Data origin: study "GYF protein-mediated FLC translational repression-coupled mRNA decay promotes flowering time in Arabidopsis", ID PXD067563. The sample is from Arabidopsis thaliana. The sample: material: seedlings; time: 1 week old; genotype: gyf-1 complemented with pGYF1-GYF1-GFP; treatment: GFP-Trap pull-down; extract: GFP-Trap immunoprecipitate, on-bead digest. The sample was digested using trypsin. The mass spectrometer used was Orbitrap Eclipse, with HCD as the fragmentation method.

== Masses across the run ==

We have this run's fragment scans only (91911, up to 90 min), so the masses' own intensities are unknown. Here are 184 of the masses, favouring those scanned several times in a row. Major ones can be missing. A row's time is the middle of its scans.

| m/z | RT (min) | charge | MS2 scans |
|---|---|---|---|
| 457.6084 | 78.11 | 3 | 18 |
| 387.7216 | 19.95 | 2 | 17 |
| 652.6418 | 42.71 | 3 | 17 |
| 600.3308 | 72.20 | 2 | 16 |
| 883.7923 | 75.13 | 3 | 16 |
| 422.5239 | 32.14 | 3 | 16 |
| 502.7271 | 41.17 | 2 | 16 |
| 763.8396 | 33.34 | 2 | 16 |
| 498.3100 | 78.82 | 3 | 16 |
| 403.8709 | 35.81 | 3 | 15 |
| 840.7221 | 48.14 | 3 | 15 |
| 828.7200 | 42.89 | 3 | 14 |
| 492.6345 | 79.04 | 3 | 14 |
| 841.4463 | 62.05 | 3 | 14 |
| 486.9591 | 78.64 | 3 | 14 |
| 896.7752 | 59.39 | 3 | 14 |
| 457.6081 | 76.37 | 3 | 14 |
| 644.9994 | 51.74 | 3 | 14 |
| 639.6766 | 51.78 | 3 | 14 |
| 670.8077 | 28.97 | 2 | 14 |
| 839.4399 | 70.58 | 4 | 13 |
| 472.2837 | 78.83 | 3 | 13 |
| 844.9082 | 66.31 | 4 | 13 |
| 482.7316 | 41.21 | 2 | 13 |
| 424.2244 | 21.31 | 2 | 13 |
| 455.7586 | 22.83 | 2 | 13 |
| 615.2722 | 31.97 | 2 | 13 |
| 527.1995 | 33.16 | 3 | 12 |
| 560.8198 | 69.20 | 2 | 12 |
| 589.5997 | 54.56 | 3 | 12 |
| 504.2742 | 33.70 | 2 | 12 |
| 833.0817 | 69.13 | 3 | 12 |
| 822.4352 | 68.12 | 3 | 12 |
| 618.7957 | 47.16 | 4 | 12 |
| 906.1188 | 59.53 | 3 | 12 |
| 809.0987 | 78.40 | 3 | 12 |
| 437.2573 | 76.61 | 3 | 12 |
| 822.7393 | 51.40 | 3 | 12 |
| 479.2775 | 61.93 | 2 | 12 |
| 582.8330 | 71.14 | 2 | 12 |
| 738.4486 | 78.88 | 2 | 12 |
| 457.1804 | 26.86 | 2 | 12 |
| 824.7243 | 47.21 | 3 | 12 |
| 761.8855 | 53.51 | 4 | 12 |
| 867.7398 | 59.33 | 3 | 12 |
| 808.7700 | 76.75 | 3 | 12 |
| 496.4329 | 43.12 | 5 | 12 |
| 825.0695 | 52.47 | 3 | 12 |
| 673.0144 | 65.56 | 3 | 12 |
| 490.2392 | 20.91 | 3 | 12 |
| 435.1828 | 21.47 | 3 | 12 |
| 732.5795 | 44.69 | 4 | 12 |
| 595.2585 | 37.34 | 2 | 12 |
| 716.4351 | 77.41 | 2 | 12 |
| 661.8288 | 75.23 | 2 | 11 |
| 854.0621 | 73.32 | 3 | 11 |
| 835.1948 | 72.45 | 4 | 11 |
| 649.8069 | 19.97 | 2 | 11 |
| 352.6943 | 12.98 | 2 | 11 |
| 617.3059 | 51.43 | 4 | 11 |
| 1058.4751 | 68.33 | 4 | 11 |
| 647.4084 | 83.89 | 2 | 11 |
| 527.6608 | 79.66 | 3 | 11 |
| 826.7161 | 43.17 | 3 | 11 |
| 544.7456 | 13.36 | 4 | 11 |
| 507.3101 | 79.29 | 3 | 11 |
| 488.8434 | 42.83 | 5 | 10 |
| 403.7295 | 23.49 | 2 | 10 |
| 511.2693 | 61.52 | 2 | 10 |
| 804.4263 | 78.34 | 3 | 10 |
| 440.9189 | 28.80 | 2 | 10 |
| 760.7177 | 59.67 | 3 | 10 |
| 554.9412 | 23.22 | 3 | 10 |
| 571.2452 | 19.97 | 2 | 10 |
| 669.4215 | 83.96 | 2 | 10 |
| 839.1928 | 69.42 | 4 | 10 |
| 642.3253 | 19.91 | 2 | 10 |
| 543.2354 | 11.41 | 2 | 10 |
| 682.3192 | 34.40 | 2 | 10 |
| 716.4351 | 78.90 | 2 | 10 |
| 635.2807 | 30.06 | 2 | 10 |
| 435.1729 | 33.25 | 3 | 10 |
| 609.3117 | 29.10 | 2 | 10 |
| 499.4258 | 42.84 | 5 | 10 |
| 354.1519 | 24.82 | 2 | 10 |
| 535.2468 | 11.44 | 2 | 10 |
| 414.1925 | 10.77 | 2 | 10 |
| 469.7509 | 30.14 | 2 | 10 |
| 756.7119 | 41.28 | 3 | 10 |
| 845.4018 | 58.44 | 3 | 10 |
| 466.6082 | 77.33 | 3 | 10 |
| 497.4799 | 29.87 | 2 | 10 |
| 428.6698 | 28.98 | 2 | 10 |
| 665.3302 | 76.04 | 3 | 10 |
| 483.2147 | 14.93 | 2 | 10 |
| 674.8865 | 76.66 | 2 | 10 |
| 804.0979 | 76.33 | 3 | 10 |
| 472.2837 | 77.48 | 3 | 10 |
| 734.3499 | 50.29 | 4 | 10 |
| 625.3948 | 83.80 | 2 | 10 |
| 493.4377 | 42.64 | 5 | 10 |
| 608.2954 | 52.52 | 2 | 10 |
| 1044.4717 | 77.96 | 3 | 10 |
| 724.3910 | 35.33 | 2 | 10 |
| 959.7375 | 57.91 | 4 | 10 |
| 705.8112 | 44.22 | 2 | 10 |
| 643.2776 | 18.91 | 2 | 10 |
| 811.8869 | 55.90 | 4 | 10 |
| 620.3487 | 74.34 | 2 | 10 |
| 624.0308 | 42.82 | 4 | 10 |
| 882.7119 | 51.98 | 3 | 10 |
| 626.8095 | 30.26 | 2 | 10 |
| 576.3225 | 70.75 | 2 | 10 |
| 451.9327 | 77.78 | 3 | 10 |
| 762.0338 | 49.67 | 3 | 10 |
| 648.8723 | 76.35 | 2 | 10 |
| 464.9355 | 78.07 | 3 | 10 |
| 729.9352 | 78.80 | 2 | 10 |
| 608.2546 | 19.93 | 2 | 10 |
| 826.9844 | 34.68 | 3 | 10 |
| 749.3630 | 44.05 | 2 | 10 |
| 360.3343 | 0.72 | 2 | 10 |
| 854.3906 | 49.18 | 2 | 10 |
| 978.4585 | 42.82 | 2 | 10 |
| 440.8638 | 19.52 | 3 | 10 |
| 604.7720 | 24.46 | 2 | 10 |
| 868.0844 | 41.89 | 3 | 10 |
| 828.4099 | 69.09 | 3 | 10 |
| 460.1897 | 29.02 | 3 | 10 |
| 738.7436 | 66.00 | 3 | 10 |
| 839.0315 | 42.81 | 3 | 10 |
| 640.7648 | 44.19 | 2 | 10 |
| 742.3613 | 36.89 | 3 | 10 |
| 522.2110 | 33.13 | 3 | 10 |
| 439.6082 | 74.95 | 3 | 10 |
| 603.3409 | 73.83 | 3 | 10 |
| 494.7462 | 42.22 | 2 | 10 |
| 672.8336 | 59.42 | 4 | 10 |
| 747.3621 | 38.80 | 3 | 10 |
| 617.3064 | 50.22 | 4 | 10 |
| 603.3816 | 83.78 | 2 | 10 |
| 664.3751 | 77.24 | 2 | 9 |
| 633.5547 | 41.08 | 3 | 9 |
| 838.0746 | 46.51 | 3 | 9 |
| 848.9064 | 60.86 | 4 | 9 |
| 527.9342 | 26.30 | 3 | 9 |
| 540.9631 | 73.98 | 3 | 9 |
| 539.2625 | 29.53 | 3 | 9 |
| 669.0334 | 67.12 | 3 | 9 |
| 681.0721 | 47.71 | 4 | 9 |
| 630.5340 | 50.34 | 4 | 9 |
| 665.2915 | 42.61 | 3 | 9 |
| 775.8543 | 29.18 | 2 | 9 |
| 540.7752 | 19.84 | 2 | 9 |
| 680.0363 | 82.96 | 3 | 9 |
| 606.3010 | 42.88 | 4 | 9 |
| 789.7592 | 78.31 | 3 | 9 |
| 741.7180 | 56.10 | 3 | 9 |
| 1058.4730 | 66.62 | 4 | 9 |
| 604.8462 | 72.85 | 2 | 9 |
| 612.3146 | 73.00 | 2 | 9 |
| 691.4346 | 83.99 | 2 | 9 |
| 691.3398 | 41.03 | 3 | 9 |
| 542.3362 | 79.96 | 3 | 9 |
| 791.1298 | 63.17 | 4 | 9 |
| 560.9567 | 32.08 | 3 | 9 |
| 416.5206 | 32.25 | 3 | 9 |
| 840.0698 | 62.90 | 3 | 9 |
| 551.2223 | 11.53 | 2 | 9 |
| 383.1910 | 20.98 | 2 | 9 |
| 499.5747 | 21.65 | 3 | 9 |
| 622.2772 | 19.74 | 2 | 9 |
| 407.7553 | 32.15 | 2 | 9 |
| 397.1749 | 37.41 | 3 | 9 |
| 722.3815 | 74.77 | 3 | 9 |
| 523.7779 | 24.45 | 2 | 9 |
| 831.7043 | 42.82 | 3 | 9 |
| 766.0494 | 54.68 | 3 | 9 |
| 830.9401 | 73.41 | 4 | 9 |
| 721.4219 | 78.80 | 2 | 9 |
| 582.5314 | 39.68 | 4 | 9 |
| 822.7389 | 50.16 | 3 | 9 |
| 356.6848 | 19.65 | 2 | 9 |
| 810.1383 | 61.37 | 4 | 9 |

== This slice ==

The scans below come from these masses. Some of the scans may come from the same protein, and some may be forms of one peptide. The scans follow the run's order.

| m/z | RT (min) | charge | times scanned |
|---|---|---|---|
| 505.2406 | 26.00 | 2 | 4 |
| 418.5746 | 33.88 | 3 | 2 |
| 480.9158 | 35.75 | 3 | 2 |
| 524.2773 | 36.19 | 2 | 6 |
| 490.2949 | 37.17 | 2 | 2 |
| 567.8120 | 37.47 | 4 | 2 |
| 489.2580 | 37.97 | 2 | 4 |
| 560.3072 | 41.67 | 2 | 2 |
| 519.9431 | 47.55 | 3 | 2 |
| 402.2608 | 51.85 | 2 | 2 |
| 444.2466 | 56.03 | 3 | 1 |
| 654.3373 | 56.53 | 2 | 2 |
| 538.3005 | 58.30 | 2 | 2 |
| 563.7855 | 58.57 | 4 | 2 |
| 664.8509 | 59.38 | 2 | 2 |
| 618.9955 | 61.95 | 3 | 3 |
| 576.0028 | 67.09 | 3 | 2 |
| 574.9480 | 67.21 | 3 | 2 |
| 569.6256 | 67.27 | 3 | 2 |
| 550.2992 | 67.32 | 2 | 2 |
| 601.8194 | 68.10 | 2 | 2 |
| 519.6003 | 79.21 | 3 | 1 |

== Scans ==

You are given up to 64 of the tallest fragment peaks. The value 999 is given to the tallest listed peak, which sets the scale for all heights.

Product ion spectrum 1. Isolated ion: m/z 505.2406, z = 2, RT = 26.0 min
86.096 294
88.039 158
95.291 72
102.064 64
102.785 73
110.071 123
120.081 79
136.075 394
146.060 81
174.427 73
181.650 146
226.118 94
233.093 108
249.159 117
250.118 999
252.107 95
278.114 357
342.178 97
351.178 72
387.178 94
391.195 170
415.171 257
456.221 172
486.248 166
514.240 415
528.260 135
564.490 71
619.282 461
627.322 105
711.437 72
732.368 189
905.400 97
Likeliest peptide: NYIYGGHVS
P(correct): 98%
Protein: Large ribosomal subunit protein uL18z (RPL5A, Q8LBI1) (or a close relative)
Identified fragments: 86.10 imm L/I, 88.04 y1-H2O, 110.07 imm H, 136.08 imm Y, 250.12 a2, 252.11 internal GGH, 278.11 b2, 342.18 y3, 351.18 internal GGHV, 391.20 b3, 415.17 internal YGGH, 456.22 y5, 619.28 y6, 732.37 y7

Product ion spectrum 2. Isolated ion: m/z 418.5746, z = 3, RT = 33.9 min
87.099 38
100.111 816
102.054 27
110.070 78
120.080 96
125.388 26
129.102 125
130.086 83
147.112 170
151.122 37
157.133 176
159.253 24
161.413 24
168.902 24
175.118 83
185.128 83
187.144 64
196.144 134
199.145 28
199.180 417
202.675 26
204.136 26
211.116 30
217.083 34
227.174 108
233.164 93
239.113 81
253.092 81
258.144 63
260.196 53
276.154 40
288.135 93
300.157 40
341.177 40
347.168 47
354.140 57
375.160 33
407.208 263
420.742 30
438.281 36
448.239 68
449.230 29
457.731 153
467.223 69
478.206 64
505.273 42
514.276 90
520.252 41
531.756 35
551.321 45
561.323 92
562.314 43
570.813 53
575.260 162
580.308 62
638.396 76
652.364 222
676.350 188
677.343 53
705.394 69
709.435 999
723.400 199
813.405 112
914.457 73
Likeliest peptide: LLLTHDIATEK
P(correct): 99%
Protein: Pyruvate dehydrogenase E1 component subunit alpha-2, mitochondrial (IAR4, Q8H1Y0)
Identified fragments: 102.05 imm E, 110.07 imm H, 129.10 y1-H2O, 130.09 y1-NH3, 147.11 y1, 199.18 a2, 227.17 b2, 258.14 y2-H2O, 276.15 y2, 300.16 internal DIA, 354.14 internal THD, 407.21 y7^2+, 448.24 y4, 457.73 y8^2+, 467.22 internal LTHD, 505.27 y9-H2O^2+, 514.28 y9^2+, 561.32 y5, 570.81 y10^2+, 676.35 y6, 813.41 y7, 914.46 y8

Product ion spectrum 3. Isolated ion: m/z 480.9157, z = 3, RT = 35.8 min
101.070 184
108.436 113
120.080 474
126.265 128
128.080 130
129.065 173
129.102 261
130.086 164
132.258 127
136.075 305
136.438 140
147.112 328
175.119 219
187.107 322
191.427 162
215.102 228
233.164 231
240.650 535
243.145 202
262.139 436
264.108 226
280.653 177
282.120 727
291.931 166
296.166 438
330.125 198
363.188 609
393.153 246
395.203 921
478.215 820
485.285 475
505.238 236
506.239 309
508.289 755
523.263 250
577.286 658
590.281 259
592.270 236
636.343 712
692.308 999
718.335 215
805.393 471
Likeliest peptide: GSHIIQIDVDTDK
P(correct): 99%
Protein: Selenium-binding protein 2 (SBP2, Q93WN0)
Identified fragments: 101.07 imm Q, 129.10 y1-H2O, 130.09 y1-NH3, 147.11 y1, 187.11 internal DV-CO, 215.10 internal DV, 262.14 y2, 264.11 b3-H2O, 282.12 b3, 363.19 y3, 395.20 b4, 478.22 y4, 508.29 b5, 577.29 y5, 636.34 b6, 692.31 y6, 805.39 y7

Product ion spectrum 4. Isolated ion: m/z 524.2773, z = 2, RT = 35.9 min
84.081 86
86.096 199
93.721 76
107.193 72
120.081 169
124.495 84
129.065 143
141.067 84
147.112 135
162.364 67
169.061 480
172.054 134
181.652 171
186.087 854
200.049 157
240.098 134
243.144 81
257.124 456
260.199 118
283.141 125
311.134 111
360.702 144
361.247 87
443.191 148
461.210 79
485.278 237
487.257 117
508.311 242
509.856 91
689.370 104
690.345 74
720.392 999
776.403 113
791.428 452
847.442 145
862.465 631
Likeliest peptide: GQAAPDFTLK
P(correct): 99%
Protein: Peroxiredoxin Q, chloroplastic (PRXQ, Q9LU86)
Identified fragments: 84.08 imm K-NH3, 86.10 imm L/I, 120.08 imm F, 147.11 y1, 169.06 b2-NH3, 186.09 b2, 240.10 b3-NH3, 257.12 b3, 260.20 y2, 311.13 b4-NH3, 360.70 y6^2+, 361.25 y3, 487.26 y9-NH3^2+, 508.31 y4, 720.39 y6, 791.43 y7, 862.47 y8

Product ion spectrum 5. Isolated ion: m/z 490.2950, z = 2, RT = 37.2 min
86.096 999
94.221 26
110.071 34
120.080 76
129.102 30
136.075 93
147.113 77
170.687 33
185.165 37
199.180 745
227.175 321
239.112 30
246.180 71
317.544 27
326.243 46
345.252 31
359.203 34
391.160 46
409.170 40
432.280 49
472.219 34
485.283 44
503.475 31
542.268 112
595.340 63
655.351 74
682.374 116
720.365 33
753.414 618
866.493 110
Likeliest peptide: LLASYSVVK
P(correct): 99%
Protein: Indole glucosinolate O-methyltransferase 4 (IGMT4, Q9LPU8)
Identified fragments: 86.10 imm L/I, 129.10 y1-H2O, 136.08 imm Y, 147.11 y1, 199.18 a2, 227.18 b2, 246.18 y2, 345.25 y3, 409.17 internal ASYS, 432.28 y4, 595.34 y5, 682.37 y6, 753.41 y7, 866.49 y8

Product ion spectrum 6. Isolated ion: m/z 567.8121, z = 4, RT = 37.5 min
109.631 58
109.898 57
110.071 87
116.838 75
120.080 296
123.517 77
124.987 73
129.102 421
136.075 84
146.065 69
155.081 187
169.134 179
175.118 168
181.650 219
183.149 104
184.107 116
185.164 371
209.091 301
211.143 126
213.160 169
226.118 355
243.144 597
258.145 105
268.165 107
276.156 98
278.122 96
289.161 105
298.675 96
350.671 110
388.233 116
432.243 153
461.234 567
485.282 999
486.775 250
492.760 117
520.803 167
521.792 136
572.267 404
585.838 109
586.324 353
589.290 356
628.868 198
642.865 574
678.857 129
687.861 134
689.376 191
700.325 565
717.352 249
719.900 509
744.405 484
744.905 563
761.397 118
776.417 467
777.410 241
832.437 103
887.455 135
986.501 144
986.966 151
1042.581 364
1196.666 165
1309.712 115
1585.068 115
Likeliest peptide: NKPIILSHHMLPGLQQGQEK
P(correct): 99%
Protein: Tyrosine--tRNA ligase 2, cytoplasmic (At1g28350, F4HWL4) (or a close relative)
Identified fragments: 110.07 imm H, 129.10 y1-H2O, 226.12 b2-NH3, 243.14 b2, 258.15 y2-H2O, 268.17 internal LPG, 276.16 y2, 350.67 y6-NH3^2+, 461.23 y4, 492.76 y9^2+, 520.80 b9^2+, 572.27 y5-NH3, 586.32 b10^2+, 589.29 y5, 642.87 b11^2+, 700.33 y6-NH3, 717.35 y6, 719.90 b13^2+, 887.46 y8

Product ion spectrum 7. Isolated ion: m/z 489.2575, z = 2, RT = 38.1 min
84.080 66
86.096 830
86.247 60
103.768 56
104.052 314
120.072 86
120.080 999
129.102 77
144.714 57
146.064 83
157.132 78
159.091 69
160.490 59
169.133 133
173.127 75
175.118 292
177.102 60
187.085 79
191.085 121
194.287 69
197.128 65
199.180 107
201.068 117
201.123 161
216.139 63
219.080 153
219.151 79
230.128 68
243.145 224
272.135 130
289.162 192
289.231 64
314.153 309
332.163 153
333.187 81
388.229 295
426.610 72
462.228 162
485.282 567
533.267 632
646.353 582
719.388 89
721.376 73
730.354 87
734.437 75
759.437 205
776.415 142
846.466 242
Likeliest peptide: MSLLAEASR
P(correct): 99%
Protein: Large ribosomal subunit protein uL4y (RPL4D, P49691)
Identified fragments: 86.10 imm L/I, 104.05 imm M, 173.13 internal SL-CO, 175.12 y1, 191.09 a2, 201.07 b2-H2O, 201.12 internal SL, 219.08 b2, 314.15 b3-H2O, 332.16 b3, 333.19 y3, 462.23 y4, 533.27 y5, 646.35 y6, 759.44 y7, 846.47 y8

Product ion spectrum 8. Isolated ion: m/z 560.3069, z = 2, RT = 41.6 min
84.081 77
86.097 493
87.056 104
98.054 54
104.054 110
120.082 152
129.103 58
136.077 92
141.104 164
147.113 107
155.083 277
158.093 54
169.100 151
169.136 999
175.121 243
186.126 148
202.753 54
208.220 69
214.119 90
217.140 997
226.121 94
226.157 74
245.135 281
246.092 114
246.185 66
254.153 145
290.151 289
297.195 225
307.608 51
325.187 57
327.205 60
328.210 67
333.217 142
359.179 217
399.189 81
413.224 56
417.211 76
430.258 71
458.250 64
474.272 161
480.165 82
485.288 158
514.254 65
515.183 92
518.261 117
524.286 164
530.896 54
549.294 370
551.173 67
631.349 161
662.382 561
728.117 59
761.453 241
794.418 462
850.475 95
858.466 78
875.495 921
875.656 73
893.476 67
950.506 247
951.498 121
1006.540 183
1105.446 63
Likeliest peptide: LMNVISESVK
P(correct): 99%
Protein: Arginase 1, mitochondrial (ARGAH1, P46637)
Identified fragments: 84.08 imm K-NH3, 86.10 imm L/I, 87.06 imm N, 104.05 imm M, 129.10 y1-H2O, 147.11 y1, 186.13 internal NV-CO, 214.12 internal NV, 217.14 a2, 245.14 b2, 246.09 internal MN, 246.19 y2, 327.21 internal NVI, 333.22 y3, 359.18 b3, 458.25 b4, 549.29 y5, 662.38 y6, 761.45 y7, 858.47 y8-NH3, 875.50 y8, 1006.54 y9

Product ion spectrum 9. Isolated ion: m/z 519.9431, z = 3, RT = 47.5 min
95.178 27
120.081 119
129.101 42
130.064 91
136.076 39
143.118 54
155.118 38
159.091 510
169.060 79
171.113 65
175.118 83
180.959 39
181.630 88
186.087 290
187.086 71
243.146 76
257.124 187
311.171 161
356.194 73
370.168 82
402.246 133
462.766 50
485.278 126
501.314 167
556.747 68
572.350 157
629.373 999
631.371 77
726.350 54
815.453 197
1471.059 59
Likeliest peptide: ANAVATNTWGAVNLR
P(correct): 99%
Protein: TRAF-like family protein (At5g26280, A0A1P8BA53)
Identified fragments: 143.12 internal AV-CO, 159.09 imm W, 169.06 b2-NH3, 171.11 internal AV, 175.12 y1, 186.09 b2, 257.12 b3, 356.19 b4, 402.25 y3, 501.31 y4, 572.35 y5, 629.37 y6, 815.45 y7

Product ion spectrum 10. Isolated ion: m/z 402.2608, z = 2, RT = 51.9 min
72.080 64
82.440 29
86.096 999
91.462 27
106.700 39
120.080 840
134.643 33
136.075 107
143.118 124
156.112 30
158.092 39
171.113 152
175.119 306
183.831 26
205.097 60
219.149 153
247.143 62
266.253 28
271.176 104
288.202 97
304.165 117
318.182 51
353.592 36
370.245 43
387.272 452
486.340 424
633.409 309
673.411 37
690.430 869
Likeliest peptide: LGFVVLR
P(correct): 99%
Protein: Aspartate--tRNA ligase 2, cytoplasmic (IBI1, Q9M084)
Identified fragments: 72.08 imm V, 86.10 imm L/I, 120.08 imm F, 143.12 a2, 158.09 y1-NH3, 171.11 b2, 175.12 y1, 205.10 internal GF, 219.15 internal FV-CO, 247.14 internal FV, 271.18 y2-NH3, 288.20 y2, 304.17 internal GFV, 318.18 b3, 370.25 y3-NH3, 387.27 y3, 486.34 y4, 633.41 y5, 690.43 y6

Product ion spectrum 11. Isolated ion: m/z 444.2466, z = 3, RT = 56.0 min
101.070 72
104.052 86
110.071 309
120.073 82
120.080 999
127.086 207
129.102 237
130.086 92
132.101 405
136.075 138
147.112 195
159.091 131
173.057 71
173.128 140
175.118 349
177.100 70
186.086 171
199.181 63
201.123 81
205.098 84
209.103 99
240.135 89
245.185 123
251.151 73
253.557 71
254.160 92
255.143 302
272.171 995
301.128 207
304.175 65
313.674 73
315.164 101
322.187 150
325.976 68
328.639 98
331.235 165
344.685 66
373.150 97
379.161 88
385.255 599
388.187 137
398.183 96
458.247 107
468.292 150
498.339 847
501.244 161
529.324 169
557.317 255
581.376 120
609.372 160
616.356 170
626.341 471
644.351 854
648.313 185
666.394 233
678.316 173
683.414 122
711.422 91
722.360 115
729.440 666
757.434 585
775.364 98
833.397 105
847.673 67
Likeliest peptide: KEWGFGQLIPR
P(correct): 95%
Protein: TRAF-like family protein (At5g26280, A0A1P8BA53)
Identified fragments: 101.07 imm Q, 120.08 imm F, 159.09 imm W, 175.12 y1, 240.14 b2-H2O, 254.16 y2-H2O, 255.14 y2-NH3, 272.17 y2, 373.15 internal EWG, 385.26 y3, 498.34 y4, 501.24 b4, 609.37 y5-NH3, 648.31 b5, 666.39 y6-NH3, 683.41 y6, 833.40 b7

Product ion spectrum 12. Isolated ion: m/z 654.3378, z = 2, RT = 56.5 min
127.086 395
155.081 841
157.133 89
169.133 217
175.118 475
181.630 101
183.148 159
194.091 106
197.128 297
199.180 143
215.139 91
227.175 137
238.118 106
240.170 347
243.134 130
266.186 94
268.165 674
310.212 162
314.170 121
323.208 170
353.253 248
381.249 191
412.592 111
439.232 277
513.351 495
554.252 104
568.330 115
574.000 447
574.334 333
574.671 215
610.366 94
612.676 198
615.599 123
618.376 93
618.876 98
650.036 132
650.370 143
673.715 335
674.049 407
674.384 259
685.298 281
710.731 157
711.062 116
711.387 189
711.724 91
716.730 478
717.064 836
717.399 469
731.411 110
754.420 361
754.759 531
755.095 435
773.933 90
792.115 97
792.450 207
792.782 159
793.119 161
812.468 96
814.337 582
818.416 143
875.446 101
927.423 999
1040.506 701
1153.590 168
Likeliest peptide: GPIILEMDTYR
P(correct): 99%
Protein: Pyruvate dehydrogenase E1 component subunit alpha-2, mitochondrial (IAR4, Q8H1Y0) (or a close relative)
Identified fragments: 127.09 a2, 155.08 b2, 175.12 y1, 240.17 a3, 268.17 b3, 353.25 a4, 381.25 b4, 439.23 y3, 554.25 y4, 685.30 y5, 754.42 b7, 814.34 y6, 927.42 y7, 1040.51 y8, 1153.59 y9

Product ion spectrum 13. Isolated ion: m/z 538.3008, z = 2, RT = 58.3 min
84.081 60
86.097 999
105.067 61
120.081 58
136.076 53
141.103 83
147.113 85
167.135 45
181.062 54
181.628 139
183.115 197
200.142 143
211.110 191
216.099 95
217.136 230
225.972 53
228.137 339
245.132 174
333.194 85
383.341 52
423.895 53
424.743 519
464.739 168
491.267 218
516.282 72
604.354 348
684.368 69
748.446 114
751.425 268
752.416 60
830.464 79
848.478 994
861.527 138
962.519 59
Likeliest peptide: INPFLGTWK
P(correct): 99%
Protein: Glutamate NMDA receptor subunit epsilon-1, putative (DUF3598) (BFA1, F4J1U2)
Identified fragments: 84.08 imm K-NH3, 86.10 imm L/I, 120.08 imm F, 147.11 y1, 200.14 a2, 211.11 b2-NH3, 217.14 internal PF-CO, 228.14 b2, 245.13 internal PF, 333.19 y2, 424.74 y7^2+, 491.27 y4, 604.35 y5, 751.43 y6, 830.46 y7-H2O, 848.48 y7, 962.52 y8

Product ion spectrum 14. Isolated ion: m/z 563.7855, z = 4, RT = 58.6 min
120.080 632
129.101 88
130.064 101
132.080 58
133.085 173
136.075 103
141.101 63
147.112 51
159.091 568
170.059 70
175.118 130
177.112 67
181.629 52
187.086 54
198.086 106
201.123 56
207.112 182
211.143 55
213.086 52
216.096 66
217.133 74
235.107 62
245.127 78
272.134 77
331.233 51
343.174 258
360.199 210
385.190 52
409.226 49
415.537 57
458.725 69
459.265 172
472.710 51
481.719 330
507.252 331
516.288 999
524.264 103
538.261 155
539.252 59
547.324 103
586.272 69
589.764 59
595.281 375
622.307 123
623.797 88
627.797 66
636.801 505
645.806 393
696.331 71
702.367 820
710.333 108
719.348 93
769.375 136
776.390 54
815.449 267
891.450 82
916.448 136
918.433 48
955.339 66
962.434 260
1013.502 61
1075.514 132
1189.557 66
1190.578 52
Likeliest peptide: LTGHHETADINTFLWGVANR
P(correct): 99%
Protein: Glutamine synthetase cytosolic isozyme 1-2 (GLN1-2, Q8LCE1) (or a close relative)
Identified fragments: 120.08 imm F, 159.09 imm W, 175.12 y1, 198.09 internal NT-H2O, 216.10 internal NT, 272.13 y2-NH3, 343.17 y3-NH3, 360.20 y3, 459.27 y4, 472.71 b9-H2O^2+, 481.72 b9^2+, 516.29 y5, 538.26 b10^2+, 586.27 b11-H2O^2+, 595.28 b11^2+, 636.80 b12-H2O^2+, 645.81 b12^2+, 702.37 y6, 710.33 b13-H2O^2+, 719.35 b13^2+, 815.45 y7, 962.43 b9, 1075.51 b10, 1189.56 b11

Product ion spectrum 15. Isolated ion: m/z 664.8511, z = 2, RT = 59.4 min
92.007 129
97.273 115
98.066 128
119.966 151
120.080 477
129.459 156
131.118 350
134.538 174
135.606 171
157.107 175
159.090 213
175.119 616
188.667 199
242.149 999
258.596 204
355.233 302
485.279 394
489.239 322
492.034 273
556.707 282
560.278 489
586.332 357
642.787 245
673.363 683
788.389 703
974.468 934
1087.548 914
Likeliest peptide: LQIWDLAGQER
P(correct): 75%
Other possibilities: something else, probability 25%
Identified fragments: 157.11 y1-H2O, 159.09 imm W, 175.12 y1, 242.15 b2, 355.23 b3, 489.24 y4, 560.28 y5, 673.36 y6, 788.39 y7, 974.47 y8, 1087.55 y9

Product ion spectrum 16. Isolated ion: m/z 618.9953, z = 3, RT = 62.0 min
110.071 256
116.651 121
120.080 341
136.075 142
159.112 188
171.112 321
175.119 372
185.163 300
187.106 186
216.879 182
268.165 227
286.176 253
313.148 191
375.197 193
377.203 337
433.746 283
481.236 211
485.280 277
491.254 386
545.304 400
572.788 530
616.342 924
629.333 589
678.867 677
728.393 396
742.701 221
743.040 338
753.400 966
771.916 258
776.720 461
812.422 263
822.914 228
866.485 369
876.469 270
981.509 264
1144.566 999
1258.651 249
Likeliest peptide: GGPTSVVIYDIHALQER
P(correct): 99%
Protein: Ribose-phosphate pyrophosphokinase 4 (PRS4, Q680A5)
Identified fragments: 110.07 imm H, 136.08 imm Y, 159.11 internal SV-CO, 175.12 y1, 187.11 internal SV, 268.17 internal SVV-H2O, 286.18 internal SVV, 313.15 b4, 377.20 y6^2+, 433.75 y7^2+, 481.24 b6-H2O, 491.25 y8^2+, 545.30 y4, 572.79 y9^2+, 616.34 y5, 629.33 y10^2+, 678.87 y11^2+, 728.39 y12^2+, 753.40 y6, 771.92 y13^2+, 866.49 y7, 981.51 y8, 1144.57 y9

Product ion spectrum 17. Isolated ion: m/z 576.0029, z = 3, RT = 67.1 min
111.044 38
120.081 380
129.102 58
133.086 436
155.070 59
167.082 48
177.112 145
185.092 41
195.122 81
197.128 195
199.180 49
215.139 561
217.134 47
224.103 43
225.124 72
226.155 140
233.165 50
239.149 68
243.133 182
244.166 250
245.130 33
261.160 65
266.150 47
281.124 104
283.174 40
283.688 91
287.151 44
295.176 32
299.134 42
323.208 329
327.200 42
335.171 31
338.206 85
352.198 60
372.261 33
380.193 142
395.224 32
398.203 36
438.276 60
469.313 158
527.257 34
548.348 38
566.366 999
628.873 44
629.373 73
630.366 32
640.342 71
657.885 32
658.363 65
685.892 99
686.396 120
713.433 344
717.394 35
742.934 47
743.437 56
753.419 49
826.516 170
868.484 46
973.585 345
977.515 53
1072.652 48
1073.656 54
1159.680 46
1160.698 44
Likeliest peptide: ELLGGPSVFIFPPKPK
P(correct): 99%
Identified fragments: 120.08 imm F, 129.10 y1-H2O, 167.08 internal PS-H2O, 185.09 internal PS, 215.14 a2, 217.13 internal FP-CO, 225.12 b2-H2O, 226.16 y2-H2O, 233.17 internal FI-CO, 243.13 b2, 244.17 y2, 245.13 internal FP, 261.16 internal FI, 283.69 y5^2+, 299.13 internal GGPS, 323.21 internal PPK, 338.21 b3-H2O, 372.26 y3, 395.22 b4-H2O, 469.31 y4, 566.37 y5, 628.87 y11^2+, 685.89 y13^2+, 686.40 y13^2+ M+1, 713.43 y6, 753.42 b8, 826.52 y7, 973.59 y8, 1072.65 y9, 1073.66 y9 M+1, 1159.68 y10

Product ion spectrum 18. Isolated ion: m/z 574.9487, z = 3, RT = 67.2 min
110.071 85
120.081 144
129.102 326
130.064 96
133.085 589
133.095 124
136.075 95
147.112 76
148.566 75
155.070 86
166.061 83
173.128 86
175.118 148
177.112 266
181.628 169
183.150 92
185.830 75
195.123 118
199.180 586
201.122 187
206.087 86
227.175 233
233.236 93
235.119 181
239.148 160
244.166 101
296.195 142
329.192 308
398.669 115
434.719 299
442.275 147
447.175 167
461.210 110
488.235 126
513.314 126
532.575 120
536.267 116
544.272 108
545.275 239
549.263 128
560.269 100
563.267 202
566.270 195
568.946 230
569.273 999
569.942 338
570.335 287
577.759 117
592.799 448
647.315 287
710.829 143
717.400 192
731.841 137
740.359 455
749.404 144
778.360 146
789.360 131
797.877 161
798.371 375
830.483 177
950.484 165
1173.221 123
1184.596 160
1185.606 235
Likeliest peptide: KDWGVPGDLFGALPGR with a calcium ion in place of two protons (+37.947 Da) (unlocalised)
P(correct): 90%
Protein: Peroxiredoxin Q, chloroplastic (PRXQ, Q9LU86)
Identified fragments: 120.08 imm F, 175.12 y1, 329.19 y3, 442.28 y4, 447.18 b8^2+, 513.31 y5, 560.27 y11-H2O^2+, 568.95 precursor-H2O^3+, 569.27 y11^2+, 570.34 y6, 647.32 y13^2+, 717.40 y7, 731.84 y14-NH3^2+, 740.36 b7, 789.36 y15-NH3^2+, 797.88 y15^2+, 830.48 y8

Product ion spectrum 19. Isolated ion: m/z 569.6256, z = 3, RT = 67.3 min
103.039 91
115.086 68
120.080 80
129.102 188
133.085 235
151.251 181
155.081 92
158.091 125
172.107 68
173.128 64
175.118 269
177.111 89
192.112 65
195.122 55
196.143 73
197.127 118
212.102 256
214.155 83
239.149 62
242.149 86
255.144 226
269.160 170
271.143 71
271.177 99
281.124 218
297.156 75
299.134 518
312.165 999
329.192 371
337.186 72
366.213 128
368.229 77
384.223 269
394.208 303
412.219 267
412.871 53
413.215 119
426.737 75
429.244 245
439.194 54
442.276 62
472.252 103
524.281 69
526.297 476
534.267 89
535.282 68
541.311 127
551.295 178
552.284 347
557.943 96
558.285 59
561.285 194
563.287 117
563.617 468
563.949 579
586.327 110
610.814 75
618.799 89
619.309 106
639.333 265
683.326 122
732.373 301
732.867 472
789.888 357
Relative to scan 18, the neutral mass is about 15.97 Da lighter. Recurring here: scan 18's y1, y3 and y4. Shifted by that mass, divided by the ion's charge: that scan's b8^2+ to 439.19, y11^2+ to 561.29, y13^2+ to 639.33, y15^2+ to 789.89.
Likeliest peptide: KDWGVPGDLFGALPGR and a sodium ion in place of a proton (+21.982 Da), position not fixed by the fragments
P(correct): 90%
Protein: Peroxiredoxin Q, chloroplastic (PRXQ, Q9LU86)
Identified fragments: 120.08 imm F, 158.09 y1-NH3, 175.12 y1, 242.15 internal GAL, 312.17 y3-NH3, 329.19 y3, 439.19 b8^2+, 442.28 y4, 552.28 y11-H2O^2+, 561.29 y11^2+, 563.62 precursor-H2O^3+, 563.95 precursor-NH3^3+, 610.81 y12^2+, 639.33 y13^2+, 732.37 y14^2+, 789.89 y15^2+

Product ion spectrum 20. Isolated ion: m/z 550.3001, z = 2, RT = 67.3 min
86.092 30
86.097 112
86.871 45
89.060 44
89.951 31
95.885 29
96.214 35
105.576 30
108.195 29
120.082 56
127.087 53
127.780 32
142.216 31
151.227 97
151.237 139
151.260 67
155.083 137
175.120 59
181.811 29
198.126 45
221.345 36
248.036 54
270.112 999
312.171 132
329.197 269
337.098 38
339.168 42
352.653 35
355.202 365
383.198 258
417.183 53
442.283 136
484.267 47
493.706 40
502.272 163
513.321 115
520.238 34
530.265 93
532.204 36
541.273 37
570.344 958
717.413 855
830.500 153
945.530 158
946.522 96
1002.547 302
Compared with scan 19, this peptide measures about 607.27 Da lighter. The peaks in common include that scan's y1, y3 and y4.
Likeliest peptide: PGDLFGALPGR
P(correct): 99%
Protein: Peroxiredoxin Q, chloroplastic (PRXQ, Q9LU86)
Identified fragments: 86.10 imm L/I, 120.08 imm F, 127.09 a2, 155.08 b2, 175.12 y1, 270.11 b3, 312.17 y3-NH3, 329.20 y3, 355.20 a4, 383.20 b4, 442.28 y4, 502.27 a5, 513.32 y5, 530.27 b5, 570.34 y6, 717.41 y7, 830.50 y8, 945.53 y9, 1002.55 y10

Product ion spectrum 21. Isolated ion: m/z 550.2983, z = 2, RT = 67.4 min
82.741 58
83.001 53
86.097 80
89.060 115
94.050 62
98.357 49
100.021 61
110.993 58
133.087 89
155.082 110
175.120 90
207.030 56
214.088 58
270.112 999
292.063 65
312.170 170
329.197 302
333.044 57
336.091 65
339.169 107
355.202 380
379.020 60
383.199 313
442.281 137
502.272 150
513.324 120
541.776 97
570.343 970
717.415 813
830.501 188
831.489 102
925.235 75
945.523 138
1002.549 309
The same precursor as scan 20 and at about the same time. The peaks in common include scan 20's y3, y4, y5, y6, y7, y8, y9 and y10.
Likeliest peptide: PGDLFGALPGR
P(correct): 99%
Protein: Peroxiredoxin Q, chloroplastic (PRXQ, Q9LU86)
Identified fragments: 86.10 imm L/I, 155.08 b2, 175.12 y1, 270.11 b3, 312.17 y3-NH3, 329.20 y3, 355.20 a4, 383.20 b4, 442.28 y4, 513.32 y5, 570.34 y6, 717.42 y7, 830.50 y8, 945.52 y9, 1002.55 y10

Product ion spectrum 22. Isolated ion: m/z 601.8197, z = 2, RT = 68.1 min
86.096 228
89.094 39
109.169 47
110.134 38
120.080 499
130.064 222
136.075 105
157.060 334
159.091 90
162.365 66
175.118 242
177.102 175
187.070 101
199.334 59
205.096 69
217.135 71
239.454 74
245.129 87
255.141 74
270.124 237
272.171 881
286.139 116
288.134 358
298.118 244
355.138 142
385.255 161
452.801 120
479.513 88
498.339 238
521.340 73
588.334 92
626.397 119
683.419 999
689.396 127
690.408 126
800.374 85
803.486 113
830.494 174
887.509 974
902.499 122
Compared with scan 11, this peptide measures about 128.09 Da lighter. Shared peaks include that scan's y1, y2, y3, y4 and y6.
Likeliest peptide: EWGFGQLIPR
P(correct): 99%
Protein: TRAF-like family protein (At5g26280, A0A1P8BA53)
Identified fragments: 86.10 imm L/I, 120.08 imm F, 159.09 imm W, 175.12 y1, 177.10 internal GF-CO, 205.10 internal GF, 272.17 y2, 288.13 a2, 298.12 b2-H2O, 355.14 b3-H2O, 385.26 y3, 498.34 y4, 626.40 y5, 683.42 y6, 800.37 b7-H2O, 830.49 y7, 887.51 y8

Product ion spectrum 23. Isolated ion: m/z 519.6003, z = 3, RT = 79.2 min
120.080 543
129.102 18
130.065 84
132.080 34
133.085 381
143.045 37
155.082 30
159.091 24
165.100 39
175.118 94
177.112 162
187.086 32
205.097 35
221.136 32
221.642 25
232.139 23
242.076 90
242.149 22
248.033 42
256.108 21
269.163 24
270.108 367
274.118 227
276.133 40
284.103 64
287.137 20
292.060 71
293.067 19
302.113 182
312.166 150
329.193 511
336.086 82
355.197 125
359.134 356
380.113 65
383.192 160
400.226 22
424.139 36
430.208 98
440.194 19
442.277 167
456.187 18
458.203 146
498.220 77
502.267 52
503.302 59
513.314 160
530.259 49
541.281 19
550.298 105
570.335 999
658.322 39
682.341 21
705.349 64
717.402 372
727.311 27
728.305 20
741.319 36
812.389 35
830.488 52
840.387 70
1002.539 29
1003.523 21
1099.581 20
Compared with scan 20, the neutral mass is about 457.19 Da heavier. Shared peaks include that scan's y1, y3, y4, y5, y6, y7, y8 and y10. Moved by the same mass: that scan's b3 to 727.31 (b7 here), b4 to 840.39 (b8 here).
Likeliest peptide: DWGVPGDLFGALPGR
P(correct): 99%
Protein: Peroxiredoxin Q, chloroplastic (PRXQ, Q9LU86)
Identified fragments: 120.08 imm F, 155.08 internal PG, 159.09 imm W, 165.10 y3^2+, 175.12 y1, 205.10 internal FG, 221.64 y4^2+, 232.14 y2, 242.15 internal GAL, 270.11 internal PGD, 274.12 a2, 276.13 internal FGA, 284.10 b2-H2O, 302.11 b2, 312.17 y3-NH3, 329.19 y3, 359.13 b3, 383.19 internal PGDL, 400.23 y12^3+, 430.21 a4, 440.19 b4-H2O, 442.28 y4, 458.20 b4, 513.31 y5, 530.26 internal PGDLF, 550.30 y11^2+, 570.34 y6, 717.40 y7, 727.31 b7, 812.39 a8, 830.49 y8, 840.39 b8, 1002.54 y10, 1099.58 y11

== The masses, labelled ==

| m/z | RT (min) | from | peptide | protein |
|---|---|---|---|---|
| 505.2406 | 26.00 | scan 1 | NYIYGGHVS | RPL5A (or a close relative) |
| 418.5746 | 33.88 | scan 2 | LLLTHDIATEK | IAR4 |
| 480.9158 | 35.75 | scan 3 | GSHIIQIDVDTDK | SBP2 |
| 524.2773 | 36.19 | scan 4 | GQAAPDFTLK | PRXQ |
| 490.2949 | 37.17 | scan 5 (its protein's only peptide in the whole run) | LLASYSVVK | IGMT4 (rests on one peptide) |
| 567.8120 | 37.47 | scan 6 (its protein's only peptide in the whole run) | NKPIILSHHMLPGLQQGQEK | At1g28350 (or a close relative) (rests on one peptide) |
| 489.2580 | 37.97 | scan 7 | MSLLAEASR | RPL4D |
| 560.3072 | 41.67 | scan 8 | LMNVISESVK | ARGAH1 |
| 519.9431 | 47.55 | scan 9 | ANAVATNTWGAVNLR | TRAF-like family protein (A0A1P8BA53) |
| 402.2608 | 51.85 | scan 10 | LGFVVLR | IBI1 |
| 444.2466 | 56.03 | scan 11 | KEWGFGQLIPR | TRAF-like family protein (A0A1P8BA53) |
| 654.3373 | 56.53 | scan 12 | GPIILEMDTYR | IAR4 (or a close relative) |
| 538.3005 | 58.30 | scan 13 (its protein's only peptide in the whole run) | INPFLGTWK | BFA1 (rests on one peptide) |
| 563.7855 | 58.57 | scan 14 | LTGHHETADINTFLWGVANR | GLN1-2 (or a close relative) |
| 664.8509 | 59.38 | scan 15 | LQIWDLAGQER (uncertain) | - |
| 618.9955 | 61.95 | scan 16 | GGPTSVVIYDIHALQER | PRS4 |
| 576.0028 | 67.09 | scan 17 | ELLGGPSVFIFPPKPK | - |
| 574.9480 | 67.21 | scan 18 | KDWGVPGDLFGALPGR + a calcium ion in place of two protons (+37.947 Da) (site open) | PRXQ |
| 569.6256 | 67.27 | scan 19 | KDWGVPGDLFGALPGR plus a sodium ion in place of a proton (+21.982 Da), site not determined | PRXQ |
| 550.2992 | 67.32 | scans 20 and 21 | PGDLFGALPGR | PRXQ |
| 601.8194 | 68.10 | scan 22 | EWGFGQLIPR | TRAF-like family protein (A0A1P8BA53) |
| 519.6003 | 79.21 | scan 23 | DWGVPGDLFGALPGR | PRXQ |

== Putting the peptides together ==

- Scans 2 and 12: 2 peptides of Pyruvate dehydrogenase E1 component subunit alpha-2, mitochondrial (IAR4, Q8H1Y0). These scans cover residues 281-291 and 326-336 of its 393 residues. 1 of the peptides could also come from a close relative.
- Scans 4, 18, 19, 20, 21 and 23: 4 peptides of Peroxiredoxin Q, chloroplastic (PRXQ, Q9LU86). These scans cover residues 72-81 and 166-181 of its 216 residues.
- Scans 9, 11 and 22: 3 peptides of TRAF-like family protein (At5g26280, A0A1P8BA53). These scans cover residues 178-188 and 288-302 of its 369 residues.